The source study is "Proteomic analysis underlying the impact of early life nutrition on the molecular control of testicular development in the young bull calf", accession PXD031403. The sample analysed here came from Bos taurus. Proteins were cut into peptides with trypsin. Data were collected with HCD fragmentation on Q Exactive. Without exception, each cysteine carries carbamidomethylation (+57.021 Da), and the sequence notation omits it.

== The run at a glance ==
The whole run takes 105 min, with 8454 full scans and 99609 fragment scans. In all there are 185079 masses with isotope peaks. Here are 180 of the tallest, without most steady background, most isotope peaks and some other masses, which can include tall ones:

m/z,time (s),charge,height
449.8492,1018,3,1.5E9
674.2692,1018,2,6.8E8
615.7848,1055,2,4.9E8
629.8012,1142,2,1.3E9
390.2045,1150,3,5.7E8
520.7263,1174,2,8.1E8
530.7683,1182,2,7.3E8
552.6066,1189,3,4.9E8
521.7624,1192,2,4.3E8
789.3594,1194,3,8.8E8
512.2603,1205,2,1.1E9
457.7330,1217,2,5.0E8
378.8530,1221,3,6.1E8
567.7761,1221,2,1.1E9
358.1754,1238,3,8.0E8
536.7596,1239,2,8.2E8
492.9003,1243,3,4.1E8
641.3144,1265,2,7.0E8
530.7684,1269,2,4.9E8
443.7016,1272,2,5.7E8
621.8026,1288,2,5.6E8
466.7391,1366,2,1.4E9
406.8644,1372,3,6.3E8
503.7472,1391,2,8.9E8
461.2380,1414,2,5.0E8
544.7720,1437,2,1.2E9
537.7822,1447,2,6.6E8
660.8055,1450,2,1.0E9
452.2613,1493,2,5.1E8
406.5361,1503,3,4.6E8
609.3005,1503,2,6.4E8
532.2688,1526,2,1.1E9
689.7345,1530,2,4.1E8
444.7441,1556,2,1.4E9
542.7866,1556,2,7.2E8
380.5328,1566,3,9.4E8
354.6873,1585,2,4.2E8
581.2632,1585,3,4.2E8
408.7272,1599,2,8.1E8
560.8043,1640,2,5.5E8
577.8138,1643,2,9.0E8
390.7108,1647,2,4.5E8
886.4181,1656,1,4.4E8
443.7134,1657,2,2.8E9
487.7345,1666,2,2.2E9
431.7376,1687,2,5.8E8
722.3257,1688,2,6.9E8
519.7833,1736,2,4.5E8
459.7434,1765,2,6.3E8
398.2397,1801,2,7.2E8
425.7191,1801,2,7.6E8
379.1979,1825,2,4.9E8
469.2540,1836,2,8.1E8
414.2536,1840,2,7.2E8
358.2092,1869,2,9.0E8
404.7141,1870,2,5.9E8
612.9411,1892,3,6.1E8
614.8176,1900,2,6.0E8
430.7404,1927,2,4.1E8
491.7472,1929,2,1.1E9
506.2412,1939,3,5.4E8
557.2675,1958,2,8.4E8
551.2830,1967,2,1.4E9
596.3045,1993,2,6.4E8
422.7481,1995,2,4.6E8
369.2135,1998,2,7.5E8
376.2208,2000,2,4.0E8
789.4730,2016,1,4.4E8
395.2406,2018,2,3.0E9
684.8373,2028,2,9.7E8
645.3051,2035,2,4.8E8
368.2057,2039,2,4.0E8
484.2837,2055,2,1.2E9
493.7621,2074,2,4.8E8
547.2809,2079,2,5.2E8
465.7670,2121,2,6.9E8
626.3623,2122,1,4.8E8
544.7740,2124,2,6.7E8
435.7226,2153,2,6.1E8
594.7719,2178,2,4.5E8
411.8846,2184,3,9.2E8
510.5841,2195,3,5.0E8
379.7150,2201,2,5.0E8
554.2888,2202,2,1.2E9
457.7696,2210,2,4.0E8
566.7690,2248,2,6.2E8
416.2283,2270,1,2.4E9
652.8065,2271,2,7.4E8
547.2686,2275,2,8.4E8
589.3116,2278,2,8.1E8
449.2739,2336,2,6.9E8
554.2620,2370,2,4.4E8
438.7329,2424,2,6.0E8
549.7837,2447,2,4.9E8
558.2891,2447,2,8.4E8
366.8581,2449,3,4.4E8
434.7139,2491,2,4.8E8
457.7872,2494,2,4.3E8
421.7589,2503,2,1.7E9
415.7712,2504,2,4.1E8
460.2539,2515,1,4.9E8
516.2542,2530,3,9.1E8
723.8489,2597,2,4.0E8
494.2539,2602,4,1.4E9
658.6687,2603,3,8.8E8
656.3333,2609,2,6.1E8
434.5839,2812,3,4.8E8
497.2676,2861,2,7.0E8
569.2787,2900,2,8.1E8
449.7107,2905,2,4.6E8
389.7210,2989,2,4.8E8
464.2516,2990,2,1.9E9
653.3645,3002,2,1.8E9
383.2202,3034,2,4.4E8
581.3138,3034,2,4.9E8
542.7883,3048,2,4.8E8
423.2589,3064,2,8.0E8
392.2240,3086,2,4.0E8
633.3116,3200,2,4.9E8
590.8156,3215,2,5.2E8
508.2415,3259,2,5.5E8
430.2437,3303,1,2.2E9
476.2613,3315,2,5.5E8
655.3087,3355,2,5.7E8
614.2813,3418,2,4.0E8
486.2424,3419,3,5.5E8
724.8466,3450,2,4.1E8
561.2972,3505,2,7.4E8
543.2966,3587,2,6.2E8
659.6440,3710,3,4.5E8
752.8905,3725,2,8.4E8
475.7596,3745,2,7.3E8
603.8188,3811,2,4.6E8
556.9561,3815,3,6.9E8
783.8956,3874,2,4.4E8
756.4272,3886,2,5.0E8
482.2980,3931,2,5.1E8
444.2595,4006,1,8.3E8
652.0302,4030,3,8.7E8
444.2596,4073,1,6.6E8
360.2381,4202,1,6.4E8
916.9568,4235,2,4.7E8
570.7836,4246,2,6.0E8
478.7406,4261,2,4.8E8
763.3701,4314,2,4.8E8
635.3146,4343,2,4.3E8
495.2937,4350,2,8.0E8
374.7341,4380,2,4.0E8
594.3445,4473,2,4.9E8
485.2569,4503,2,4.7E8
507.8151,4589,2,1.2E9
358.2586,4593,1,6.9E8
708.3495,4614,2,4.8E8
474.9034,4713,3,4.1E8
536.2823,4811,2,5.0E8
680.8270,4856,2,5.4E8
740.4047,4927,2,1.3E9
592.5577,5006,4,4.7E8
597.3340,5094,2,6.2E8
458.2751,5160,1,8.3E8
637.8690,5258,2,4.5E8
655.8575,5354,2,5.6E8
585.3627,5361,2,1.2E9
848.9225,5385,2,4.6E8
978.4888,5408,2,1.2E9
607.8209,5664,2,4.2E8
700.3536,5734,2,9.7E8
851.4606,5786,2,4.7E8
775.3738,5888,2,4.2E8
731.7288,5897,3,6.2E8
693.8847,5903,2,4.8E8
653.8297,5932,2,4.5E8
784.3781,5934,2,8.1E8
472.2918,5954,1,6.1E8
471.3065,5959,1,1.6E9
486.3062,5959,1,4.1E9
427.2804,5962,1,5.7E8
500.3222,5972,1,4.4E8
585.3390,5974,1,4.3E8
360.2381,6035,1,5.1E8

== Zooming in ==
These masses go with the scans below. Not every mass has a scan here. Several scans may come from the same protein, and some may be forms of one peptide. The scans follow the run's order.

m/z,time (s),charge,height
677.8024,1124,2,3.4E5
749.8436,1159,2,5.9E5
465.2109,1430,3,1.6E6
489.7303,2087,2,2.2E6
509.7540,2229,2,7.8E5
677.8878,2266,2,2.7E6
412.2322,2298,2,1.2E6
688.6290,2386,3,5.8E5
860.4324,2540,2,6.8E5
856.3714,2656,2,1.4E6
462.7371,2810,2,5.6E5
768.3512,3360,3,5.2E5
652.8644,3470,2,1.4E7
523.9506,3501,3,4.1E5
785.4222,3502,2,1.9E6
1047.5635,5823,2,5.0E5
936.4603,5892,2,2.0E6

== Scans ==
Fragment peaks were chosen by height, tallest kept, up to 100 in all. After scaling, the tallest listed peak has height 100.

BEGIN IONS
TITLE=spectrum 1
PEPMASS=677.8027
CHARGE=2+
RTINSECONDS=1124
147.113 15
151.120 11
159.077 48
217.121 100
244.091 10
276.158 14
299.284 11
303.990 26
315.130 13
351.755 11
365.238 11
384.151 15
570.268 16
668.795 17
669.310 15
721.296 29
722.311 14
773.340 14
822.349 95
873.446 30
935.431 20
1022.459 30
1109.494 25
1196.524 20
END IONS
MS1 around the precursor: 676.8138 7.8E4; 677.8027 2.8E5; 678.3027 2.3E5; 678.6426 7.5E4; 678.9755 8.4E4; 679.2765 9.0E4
Peak annotations:
147.11,y1 +K
276.16,y2 +E
721.30,y6
822.35,y7 +T
935.43,y8 +L
1022.46,y9 +S
1109.49,y10 +S
1196.52,y11 +S
159.08,b2 +SA
315.13,b4-H2O
668.80,prec-H2O++
244.09,internal DQ
Sequence: SASSSLTSDQDEK, probability 99%

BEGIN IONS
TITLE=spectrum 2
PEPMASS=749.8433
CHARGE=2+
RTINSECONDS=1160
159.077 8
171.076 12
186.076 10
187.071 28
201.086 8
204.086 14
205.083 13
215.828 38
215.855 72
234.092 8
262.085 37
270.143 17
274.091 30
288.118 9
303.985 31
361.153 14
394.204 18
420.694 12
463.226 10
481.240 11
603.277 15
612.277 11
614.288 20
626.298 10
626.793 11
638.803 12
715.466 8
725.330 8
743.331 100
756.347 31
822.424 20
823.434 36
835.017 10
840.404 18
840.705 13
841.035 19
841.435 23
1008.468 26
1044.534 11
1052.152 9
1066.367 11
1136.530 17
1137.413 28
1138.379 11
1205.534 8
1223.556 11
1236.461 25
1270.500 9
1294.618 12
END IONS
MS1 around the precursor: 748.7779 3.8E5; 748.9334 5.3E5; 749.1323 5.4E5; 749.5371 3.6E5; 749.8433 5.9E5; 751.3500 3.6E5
Peak annotations:
205.08,y2 +EG
756.35,y8
614.29,b6
743.33,b7 +E
420.69,b8++ +P
1008.47,b10 +PA
1136.53,b11 +Q
1223.56,b12 +S
612.28,b12++
187.07,y2-H2O
1205.53,b12-H2O
603.28,b12-H2O++
638.80,b13-H2O++
288.12,internal SAE
394.20,internal PPAQ
481.24,internal PPAQS
Sequence: RAEAGEEPPAQSAEG, probability 99%

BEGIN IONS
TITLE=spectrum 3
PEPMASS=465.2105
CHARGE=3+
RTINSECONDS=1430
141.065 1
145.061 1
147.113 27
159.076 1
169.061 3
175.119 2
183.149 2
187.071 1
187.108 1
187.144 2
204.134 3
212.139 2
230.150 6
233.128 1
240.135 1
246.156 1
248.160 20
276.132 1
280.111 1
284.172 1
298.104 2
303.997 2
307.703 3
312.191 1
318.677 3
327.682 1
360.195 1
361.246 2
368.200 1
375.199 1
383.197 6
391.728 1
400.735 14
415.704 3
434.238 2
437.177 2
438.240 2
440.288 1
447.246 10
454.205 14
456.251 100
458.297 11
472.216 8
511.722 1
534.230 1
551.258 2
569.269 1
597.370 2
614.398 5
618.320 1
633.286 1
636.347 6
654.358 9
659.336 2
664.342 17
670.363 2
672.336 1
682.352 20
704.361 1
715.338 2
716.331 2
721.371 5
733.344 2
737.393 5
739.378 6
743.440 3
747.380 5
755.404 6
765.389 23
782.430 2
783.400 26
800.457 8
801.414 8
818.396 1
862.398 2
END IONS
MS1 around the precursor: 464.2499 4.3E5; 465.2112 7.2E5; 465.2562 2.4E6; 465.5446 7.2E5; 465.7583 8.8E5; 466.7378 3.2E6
Peak annotations:
147.11,y1 +K
284.17,y2 +H
715.34,y6
862.40,y7 +F
511.72,y8++ +C
145.06,b2 +SG
Sequence: SGQVCFSTQDHK, probability 60%; or something unlisted, probability 40%

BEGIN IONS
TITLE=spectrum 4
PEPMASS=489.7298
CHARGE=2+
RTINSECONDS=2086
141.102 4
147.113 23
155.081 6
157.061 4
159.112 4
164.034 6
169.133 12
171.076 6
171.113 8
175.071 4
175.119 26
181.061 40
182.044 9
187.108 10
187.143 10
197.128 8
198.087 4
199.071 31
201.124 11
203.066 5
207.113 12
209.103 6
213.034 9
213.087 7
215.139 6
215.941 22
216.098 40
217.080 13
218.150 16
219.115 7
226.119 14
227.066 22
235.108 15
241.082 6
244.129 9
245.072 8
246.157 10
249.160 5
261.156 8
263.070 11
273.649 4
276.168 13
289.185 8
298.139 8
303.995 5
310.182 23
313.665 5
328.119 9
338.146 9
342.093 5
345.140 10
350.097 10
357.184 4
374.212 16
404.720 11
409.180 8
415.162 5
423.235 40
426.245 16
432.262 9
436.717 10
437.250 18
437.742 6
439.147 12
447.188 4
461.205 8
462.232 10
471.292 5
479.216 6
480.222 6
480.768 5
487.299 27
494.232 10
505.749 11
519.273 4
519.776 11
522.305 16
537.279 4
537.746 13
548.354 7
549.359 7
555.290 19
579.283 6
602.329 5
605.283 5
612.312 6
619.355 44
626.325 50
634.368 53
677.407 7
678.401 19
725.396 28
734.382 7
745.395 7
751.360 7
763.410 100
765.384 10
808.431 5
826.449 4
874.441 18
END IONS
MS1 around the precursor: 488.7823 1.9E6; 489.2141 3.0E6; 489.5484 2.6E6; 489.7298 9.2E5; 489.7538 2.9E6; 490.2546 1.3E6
Peak annotations:
175.12,y1 +R
276.17,y2 +T
423.24,y3 +F
522.31,y4 +V
619.36,y5 +P
310.18,y5++
734.38,y6 +D
602.33,y5-NH3
227.07,b2-H2O
342.09,b3-H2O
439.15,b4-H2O
217.08,a2
Sequence: EDDPVFTR, probability 99%

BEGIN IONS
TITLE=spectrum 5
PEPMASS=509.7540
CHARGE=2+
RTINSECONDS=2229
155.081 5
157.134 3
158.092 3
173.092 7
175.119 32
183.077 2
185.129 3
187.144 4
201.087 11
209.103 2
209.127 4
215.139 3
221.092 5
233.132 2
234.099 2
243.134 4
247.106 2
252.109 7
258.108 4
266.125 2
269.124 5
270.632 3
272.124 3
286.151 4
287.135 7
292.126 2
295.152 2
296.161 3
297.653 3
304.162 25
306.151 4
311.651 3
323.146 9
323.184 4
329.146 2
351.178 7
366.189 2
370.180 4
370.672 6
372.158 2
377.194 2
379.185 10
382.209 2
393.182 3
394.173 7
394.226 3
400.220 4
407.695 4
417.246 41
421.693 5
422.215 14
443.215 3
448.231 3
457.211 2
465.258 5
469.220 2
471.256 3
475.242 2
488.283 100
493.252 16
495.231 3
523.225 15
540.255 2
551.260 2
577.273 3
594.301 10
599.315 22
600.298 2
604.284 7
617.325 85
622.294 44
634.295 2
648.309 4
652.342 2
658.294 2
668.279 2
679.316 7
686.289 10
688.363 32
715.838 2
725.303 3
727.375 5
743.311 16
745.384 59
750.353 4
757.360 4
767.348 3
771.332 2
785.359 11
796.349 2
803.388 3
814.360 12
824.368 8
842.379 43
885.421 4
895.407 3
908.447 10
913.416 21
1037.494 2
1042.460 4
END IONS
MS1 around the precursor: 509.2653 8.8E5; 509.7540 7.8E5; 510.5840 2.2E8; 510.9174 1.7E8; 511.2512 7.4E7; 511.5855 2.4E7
Peak annotations:
175.12,y1 +R
304.16,y2 +E
417.25,y3 +L
577.27,y4 +C
185.13,b2 +LA
158.09,y1-NH3
286.15,y2-H2O
287.14,y2-NH3
400.22,y3-NH3
296.16,b3-H2O
157.13,a2
Sequence: LAEQCLER, probability 90%
Looks chimeric with: VGGHAAEYGAEALER (3+), giving b4 351.18, b5 422.22, y4 488.28, b6 493.25, y5 617.33, b7 622.29, y6 688.36, y7 745.38, b8 785.36, b9 842.38, y8 908.45, b10 913.42, y9 1037.49, b11 1042.46

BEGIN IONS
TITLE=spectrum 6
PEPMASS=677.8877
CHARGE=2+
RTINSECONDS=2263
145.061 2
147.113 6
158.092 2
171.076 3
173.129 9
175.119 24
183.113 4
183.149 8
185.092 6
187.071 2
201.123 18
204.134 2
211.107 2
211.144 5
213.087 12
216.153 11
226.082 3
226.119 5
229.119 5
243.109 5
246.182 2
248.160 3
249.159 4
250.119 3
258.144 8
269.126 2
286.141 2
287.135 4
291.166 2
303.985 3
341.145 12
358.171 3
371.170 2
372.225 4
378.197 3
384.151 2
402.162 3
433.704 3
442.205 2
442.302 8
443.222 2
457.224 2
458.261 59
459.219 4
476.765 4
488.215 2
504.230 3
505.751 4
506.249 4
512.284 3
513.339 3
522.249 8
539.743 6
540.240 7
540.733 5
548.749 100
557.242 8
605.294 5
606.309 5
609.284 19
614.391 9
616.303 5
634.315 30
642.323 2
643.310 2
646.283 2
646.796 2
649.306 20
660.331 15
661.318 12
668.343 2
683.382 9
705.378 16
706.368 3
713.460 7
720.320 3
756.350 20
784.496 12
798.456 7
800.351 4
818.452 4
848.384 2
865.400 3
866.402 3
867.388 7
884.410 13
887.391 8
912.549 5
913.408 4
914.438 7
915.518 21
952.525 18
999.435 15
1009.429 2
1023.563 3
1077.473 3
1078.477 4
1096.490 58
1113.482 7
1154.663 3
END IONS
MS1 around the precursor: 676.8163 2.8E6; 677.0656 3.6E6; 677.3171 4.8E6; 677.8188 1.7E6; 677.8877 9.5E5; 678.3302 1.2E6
Peak annotations:
147.11,y1 +K
246.18,y2 +V
442.30,y4 +PV
513.34,y5 +A
614.39,y6 +T
713.46,y7 +V
784.50,y8 +A
912.55,y9 +Q
1154.66,y11 +NQ
201.12,b2 +TV
443.22,b4 +NQ
642.32,b6 +QA
183.11,b2-H2O
173.13,a2
Sequence: TVNQQAVTAPVVK, probability 90%
Looks chimeric with: SGIPDQFSGSSSGK (2+), giving b2 145.06, y2 204.13, b3 258.14, y3 291.17, y4 378.20, y7 609.28, y8 756.35, y9 884.41, y10 999.44, y11 1096.49

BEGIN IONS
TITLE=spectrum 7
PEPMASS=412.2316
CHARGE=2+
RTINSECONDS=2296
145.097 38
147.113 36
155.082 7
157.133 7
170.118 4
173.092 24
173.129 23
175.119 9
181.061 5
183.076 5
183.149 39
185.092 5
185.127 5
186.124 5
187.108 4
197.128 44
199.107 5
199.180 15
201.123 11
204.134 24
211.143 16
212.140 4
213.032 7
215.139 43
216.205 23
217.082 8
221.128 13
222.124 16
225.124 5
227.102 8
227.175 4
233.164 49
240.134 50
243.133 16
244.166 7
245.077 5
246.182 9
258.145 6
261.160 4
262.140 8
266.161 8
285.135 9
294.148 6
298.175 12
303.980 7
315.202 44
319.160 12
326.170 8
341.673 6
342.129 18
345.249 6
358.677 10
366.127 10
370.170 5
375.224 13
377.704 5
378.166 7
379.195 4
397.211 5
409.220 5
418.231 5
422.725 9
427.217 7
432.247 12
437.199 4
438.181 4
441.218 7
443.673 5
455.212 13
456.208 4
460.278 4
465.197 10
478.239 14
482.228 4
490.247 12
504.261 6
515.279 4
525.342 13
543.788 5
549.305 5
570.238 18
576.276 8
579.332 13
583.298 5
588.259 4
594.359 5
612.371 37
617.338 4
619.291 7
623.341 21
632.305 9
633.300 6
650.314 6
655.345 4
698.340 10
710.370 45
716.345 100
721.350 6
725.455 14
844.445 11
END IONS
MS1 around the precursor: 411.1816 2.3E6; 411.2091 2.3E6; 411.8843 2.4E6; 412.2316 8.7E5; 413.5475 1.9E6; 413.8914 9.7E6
Peak annotations:
147.11,y1 +K
246.18,y2 +V
345.25,y3 +V
460.28,y4 +D
623.34,y5 +Y
710.37,y6 +S
201.12,b2 +IS
173.13,a2
Sequence: ISYDVVK, probability 90%
Looks chimeric with: FIEKPEDLDK (3+), giving b2 261.16, y2 262.14, y3 375.22, y4 490.25, y5 619.29, y6 716.35, y7 844.45

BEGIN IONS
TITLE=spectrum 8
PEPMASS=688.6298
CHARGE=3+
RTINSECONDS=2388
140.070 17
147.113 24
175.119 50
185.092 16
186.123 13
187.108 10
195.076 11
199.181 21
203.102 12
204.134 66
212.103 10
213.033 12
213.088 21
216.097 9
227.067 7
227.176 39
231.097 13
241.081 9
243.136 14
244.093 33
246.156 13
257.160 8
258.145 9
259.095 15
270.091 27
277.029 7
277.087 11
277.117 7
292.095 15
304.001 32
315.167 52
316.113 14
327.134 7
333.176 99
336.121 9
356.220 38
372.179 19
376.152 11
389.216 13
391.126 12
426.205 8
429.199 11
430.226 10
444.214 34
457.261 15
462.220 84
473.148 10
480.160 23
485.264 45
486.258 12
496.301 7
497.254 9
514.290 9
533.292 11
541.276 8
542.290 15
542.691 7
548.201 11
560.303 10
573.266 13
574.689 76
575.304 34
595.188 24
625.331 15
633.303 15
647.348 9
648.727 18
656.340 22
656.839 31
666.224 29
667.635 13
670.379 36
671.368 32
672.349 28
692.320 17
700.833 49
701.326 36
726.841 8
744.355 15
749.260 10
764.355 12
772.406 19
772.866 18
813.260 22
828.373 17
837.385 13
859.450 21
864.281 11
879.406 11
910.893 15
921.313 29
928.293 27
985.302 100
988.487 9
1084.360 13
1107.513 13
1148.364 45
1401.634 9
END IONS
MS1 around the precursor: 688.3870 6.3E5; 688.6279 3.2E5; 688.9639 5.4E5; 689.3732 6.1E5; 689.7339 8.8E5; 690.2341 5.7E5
Peak annotations:
175.12,y1 +R
246.16,y2 +A
496.30,y4 +HL
625.33,y5 +E
772.41,y6 +F
859.45,y7 +S
430.23,y7++
988.49,y8 +E
700.83,y12++
744.36,y13++ +S
772.87,y14++ +G
837.39,y15++ +E
910.89,y16++ +M(ox)
244.09,b2 +DQ
391.13,b3 +M(ox)
692.32,y12-NH3++
764.36,y14-NH3++
828.37,y15-H2O++
227.07,b2-NH3
216.10,a2
Sequence: DQM(ox)EGSPNNSESFEHLAR, probability 99%

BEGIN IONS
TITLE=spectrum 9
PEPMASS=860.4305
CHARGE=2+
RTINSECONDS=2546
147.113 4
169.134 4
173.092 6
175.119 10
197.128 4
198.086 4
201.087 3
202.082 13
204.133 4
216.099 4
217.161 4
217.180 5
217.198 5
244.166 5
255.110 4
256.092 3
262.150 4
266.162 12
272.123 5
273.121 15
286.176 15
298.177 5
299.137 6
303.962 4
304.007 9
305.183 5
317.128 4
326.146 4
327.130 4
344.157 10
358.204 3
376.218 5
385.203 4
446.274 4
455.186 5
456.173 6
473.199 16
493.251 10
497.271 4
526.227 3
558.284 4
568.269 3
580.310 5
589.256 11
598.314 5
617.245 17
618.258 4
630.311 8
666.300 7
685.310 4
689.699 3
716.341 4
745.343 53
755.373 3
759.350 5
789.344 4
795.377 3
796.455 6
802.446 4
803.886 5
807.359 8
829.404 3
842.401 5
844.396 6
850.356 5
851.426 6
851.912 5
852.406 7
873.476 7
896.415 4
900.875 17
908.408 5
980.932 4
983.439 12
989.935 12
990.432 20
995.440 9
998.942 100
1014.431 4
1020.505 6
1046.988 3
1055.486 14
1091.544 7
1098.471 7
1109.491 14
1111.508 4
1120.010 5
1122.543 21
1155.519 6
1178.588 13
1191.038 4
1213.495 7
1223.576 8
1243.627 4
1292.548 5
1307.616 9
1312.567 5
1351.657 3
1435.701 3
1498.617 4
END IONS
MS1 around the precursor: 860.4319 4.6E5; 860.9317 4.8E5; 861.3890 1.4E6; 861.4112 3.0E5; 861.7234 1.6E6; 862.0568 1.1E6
Peak annotations:
147.11,y1 +K
204.13,y2 +G
305.18,y3 +T
376.22,y4 +A
1122.54,y11
1223.58,y12 +T
1351.66,y13 +Q
755.37,y15++ +SA
803.89,y16++ +P
298.18,b3 +LPS
497.27,b5 +AQ
598.31,b6 +T
358.20,y4-H2O
795.38,y16-NH3++
580.31,b6-H2O
851.43,prec-H2O++
851.91,prec-NH3++
852.41,prec-NH3++ M+1
Sequence: LPSAQTPNGTDYVATGK, probability 90%

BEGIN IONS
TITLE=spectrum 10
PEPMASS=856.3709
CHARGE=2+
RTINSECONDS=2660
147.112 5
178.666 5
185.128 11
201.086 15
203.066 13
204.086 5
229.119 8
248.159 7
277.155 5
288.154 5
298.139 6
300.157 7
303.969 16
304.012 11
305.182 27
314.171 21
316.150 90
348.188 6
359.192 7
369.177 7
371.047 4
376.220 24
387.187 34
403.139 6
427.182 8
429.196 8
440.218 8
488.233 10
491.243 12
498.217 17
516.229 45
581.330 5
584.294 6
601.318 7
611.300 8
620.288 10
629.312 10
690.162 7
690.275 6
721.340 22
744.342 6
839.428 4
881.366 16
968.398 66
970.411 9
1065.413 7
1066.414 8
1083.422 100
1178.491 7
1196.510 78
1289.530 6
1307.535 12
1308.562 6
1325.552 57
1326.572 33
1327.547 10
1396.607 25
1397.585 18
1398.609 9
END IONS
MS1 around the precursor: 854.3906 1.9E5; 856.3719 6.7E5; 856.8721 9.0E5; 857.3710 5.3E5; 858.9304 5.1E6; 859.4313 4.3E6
Peak annotations:
147.11,y1 +K
248.16,y2 +T
305.18,y3 +G
376.22,y4 +A
491.24,y5 +D
620.29,y6 +E
721.34,y7 +T
881.37,y8 +C
968.40,y9 +S
1083.42,y10 +D
1196.51,y11 +L
1325.55,y12 +E
203.07,b2 +SD
316.15,b3 +L
387.19,b4 +A
516.23,b5 +E
629.31,b6 +L
744.34,b7 +D
359.19,y4-NH3
1065.41,y10-H2O
1178.49,y11-H2O
1307.54,y12-H2O
298.14,b3-H2O
369.18,b4-H2O
498.22,b5-H2O
611.30,b6-H2O
288.15,a3
488.23,a5
601.32,a6
185.13,internal LA
201.09,internal AE
229.12,internal DL
300.16,internal DLA
314.17,internal LAE
429.20,internal DLAE
1066.41,y10-H2O M+1
Sequence: SDLAELDSCTEDAGTK, probability 99%

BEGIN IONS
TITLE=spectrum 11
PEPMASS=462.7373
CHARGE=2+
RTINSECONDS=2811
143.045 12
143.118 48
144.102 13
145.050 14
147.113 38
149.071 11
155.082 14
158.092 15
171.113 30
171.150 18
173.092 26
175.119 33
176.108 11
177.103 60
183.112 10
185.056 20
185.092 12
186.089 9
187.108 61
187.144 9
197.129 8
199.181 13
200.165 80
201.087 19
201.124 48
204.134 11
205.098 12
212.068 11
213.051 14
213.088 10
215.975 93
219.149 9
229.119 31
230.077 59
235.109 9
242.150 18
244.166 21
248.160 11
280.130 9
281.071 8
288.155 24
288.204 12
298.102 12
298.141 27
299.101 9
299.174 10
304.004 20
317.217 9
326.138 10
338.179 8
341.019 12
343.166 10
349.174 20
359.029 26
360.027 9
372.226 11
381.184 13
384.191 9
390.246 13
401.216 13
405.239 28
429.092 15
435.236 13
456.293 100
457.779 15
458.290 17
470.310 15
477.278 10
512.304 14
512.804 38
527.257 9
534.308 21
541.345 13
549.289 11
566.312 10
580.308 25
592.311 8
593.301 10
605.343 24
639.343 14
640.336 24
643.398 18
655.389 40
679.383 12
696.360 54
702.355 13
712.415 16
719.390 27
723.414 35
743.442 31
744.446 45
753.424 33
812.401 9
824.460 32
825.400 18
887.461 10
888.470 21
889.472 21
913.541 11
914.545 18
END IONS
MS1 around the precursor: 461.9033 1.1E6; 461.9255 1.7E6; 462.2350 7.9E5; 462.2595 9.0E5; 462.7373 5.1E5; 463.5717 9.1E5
Peak annotations:
147.11,y1 +K
349.17,y3 +SD
549.29,y5 +SI
696.36,y6 +F
825.40,y7 +E
229.12,b2 +VE
201.12,a2
Sequence: VEFSISDK, probability 90%

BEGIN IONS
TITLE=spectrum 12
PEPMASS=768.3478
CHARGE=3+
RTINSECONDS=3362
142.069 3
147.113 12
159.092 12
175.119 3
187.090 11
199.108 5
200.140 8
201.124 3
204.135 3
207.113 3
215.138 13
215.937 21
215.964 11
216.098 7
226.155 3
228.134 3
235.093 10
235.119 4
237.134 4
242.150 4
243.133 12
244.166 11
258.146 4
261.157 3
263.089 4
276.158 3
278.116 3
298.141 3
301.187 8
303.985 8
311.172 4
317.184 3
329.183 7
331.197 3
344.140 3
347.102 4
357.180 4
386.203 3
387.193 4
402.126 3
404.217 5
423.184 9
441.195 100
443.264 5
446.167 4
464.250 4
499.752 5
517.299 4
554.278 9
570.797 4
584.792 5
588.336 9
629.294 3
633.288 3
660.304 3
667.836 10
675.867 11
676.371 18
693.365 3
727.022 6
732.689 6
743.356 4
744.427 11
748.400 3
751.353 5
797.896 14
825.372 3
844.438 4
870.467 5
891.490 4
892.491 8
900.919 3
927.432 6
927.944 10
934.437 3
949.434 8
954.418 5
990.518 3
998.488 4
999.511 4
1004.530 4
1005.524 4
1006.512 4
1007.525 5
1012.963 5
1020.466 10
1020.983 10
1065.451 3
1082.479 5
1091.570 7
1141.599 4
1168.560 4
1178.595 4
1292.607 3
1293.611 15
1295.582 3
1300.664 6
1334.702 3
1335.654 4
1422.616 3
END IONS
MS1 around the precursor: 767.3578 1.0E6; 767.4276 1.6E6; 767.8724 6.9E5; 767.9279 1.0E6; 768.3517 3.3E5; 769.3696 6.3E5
Peak annotations:
147.11,y1 +K
244.17,y2 +P
517.30,y5 +ATT
870.47,y8 +PQQ
999.51,y9 +E
667.84,y12++ +PHT
797.90,y14++ +PY
927.43,y17++ +GSD
263.09,b2 +MM
226.16,y2-H2O
235.09,a2
159.09,imm W
Sequence: MMWGSDPYPHTEPQQATTPK at M+1, probability 90%

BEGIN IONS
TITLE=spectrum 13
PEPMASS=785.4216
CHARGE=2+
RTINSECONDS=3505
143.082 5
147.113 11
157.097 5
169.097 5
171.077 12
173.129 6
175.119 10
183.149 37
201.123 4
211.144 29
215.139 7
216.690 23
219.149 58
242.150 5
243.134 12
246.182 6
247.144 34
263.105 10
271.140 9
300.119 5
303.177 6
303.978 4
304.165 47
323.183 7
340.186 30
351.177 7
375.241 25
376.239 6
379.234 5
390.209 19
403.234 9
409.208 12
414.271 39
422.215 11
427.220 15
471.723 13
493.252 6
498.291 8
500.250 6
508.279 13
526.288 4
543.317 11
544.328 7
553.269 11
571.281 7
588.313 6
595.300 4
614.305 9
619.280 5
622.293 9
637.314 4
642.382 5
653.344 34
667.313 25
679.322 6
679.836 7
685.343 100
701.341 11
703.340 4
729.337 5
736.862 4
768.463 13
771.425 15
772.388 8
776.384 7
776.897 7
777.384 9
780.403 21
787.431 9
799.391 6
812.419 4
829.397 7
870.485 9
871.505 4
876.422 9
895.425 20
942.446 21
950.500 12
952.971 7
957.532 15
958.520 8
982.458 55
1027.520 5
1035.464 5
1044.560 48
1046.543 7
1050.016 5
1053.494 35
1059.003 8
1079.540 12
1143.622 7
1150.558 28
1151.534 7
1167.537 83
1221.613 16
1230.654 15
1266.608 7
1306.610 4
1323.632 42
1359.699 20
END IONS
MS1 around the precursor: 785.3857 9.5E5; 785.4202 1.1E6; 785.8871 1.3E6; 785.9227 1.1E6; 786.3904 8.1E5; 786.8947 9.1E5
Peak annotations:
147.11,y1 +K
246.18,y2 +V
414.27,y4 +PA
543.32,y5 +E
642.38,y6 +V
771.43,y7 +E
870.49,y8 +V
957.53,y9 +S
1044.56,y10 +S
1143.62,y11 +V
1230.65,y12 +S
1359.70,y13 +E
211.14,b2 +PL
340.19,b3 +E
427.22,b4 +S
526.29,b5 +V
1027.52,b10
409.21,b4-H2O
508.28,b5-H2O
183.15,a2
498.29,a5
Sequence: PLESVSSVEVEPAVK, probability 99%

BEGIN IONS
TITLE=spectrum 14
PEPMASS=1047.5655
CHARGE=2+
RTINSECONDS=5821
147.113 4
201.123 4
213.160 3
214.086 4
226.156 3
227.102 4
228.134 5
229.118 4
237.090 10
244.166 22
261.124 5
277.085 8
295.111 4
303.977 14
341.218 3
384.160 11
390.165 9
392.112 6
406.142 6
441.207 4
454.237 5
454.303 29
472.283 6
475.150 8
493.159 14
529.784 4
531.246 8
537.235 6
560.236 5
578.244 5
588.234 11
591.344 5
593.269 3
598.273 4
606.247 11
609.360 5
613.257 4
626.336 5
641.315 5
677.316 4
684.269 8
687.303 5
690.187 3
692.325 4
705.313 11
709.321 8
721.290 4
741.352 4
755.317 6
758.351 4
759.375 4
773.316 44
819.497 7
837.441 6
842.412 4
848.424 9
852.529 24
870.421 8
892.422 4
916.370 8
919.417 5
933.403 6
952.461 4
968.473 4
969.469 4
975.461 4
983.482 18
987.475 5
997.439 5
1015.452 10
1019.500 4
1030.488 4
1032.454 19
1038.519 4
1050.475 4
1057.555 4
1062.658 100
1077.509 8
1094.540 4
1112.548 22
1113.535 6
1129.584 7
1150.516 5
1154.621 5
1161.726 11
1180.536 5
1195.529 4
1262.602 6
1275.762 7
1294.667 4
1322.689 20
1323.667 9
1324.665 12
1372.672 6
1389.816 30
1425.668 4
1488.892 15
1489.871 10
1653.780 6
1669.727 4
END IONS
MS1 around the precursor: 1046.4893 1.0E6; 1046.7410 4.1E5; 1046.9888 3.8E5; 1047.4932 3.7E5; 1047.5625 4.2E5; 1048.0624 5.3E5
Peak annotations:
147.11,y1 +K
244.17,y2 +P
454.30,y4 +PL
852.53,y8
1062.66,y10 +PL
1161.73,y11 +V
1275.76,y12 +N
1389.82,y13 +N
1488.89,y14 +V
277.09,b2 +M(ox)E
392.11,b3 +D
493.16,b4 +T
606.25,b5 +L
705.31,b6 +V
933.40,b8 +NN
1032.45,b9 +V
226.16,y2-H2O
475.15,b4-H2O
588.23,b5-H2O
641.32,b6-CH4SO
687.30,b6-H2O
916.37,b8-NH3
968.47,b9-CH4SO
1015.45,b9-NH3
677.32,a6
213.16,internal LV
609.36,internal PLPSTL
969.47,b9-CH4SO M+1
Sequence: M(ox)EDTLVNNVPLPSTLPLPK, probability 99%

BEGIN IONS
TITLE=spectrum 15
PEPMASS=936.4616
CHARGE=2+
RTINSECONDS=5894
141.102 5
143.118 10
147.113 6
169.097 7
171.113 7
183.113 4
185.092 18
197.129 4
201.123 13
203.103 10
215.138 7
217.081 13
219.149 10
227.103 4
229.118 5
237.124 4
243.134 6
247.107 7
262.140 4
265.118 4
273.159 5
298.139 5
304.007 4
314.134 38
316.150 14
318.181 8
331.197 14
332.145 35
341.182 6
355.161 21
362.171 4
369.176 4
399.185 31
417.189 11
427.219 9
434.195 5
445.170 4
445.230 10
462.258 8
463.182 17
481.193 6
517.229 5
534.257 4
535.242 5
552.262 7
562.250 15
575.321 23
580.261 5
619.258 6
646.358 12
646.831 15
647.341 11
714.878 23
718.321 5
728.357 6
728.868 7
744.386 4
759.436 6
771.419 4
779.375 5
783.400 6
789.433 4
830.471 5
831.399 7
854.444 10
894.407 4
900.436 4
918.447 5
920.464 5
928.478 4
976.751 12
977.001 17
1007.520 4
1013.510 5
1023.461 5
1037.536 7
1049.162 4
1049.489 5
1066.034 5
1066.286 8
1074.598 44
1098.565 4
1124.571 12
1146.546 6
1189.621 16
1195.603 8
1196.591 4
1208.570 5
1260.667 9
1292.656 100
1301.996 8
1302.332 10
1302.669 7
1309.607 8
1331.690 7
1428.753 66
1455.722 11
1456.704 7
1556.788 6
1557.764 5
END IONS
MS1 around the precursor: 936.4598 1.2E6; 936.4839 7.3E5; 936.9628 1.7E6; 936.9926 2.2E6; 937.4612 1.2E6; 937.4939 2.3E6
Peak annotations:
147.11,y1 +K
262.14,y2 +D
462.26,y4 +SI
789.43,y7 +DVI
920.46,y8 +M
1124.57,y10 +GF
1195.60,y11 +A
1292.66,y12 +P
646.83,y12++
1455.72,y13 +Y
728.36,y13++
217.08,b2 +TD
316.15,b3 +V
580.26,b5 +TY
445.23,y4-NH3
771.42,y7-H2O
298.14,b3-H2O
399.19,b4-H2O
562.25,b5-H2O
552.26,a5
362.17,internal TYP
619.26,internal PAGFMD
Sequence: TDVTYPAGFMDVISIDK, probability 99%
Looks chimeric with: TTELPAADPFALAPFPSK (2+), giving b2 203.10, y3 331.20, b3 332.15, y5 575.32, y6 646.36, y7 759.44, y10 1074.60, y11 1189.62, y12 1260.67, y14 1428.75

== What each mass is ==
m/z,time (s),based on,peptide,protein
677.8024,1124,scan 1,SASSSLTSDQDEK,PRRC2C
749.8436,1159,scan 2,RAEAGEEPPAQSAEG,PHRF1
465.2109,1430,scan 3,SGQVCFSTQDHK (uncertain),"PPM1B, if the peptide is right"
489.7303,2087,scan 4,EDDPVFTR,PRRC2C
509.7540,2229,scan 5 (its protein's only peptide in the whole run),LAEQCLER,VPS9D1 (rests on one peptide)
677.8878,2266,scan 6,TVNQQAVTAPVVK,PRRC2C
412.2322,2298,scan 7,ISYDVVK,COPG2
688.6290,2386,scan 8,DQM(ox)EGSPNNSESFEHLAR,PRRC2C
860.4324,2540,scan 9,LPSAQTPNGTDYVATGK,PRRC2C
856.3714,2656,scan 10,SDLAELDSCTEDAGTK,PPM1B
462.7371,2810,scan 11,VEFSISDK,CSDE1
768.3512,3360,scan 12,MMWGSDPYPHTEPQQATTPK at M+1,PRRC2C
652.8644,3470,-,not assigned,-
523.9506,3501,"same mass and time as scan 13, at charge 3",PLESVSSVEVEPAVK,PRRC2C
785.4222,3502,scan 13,PLESVSSVEVEPAVK,PRRC2C
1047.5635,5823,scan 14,M(ox)EDTLVNNVPLPSTLPLPK,PRRC2C
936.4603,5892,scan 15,TDVTYPAGFMDVISIDK,a variant or close relative of RPS4

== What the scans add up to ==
- Scans 1, 4, 6, 8, 9, 12, 13 and 14: 8 peptides of Proline rich coiled-coil 2C (PRRC2C, G3X6B2). These scans cover residues 186-198, 629-636, 780-797, 811-830, 1112-1139, 1938-1954 and 2186-2204 of its 2878 residues.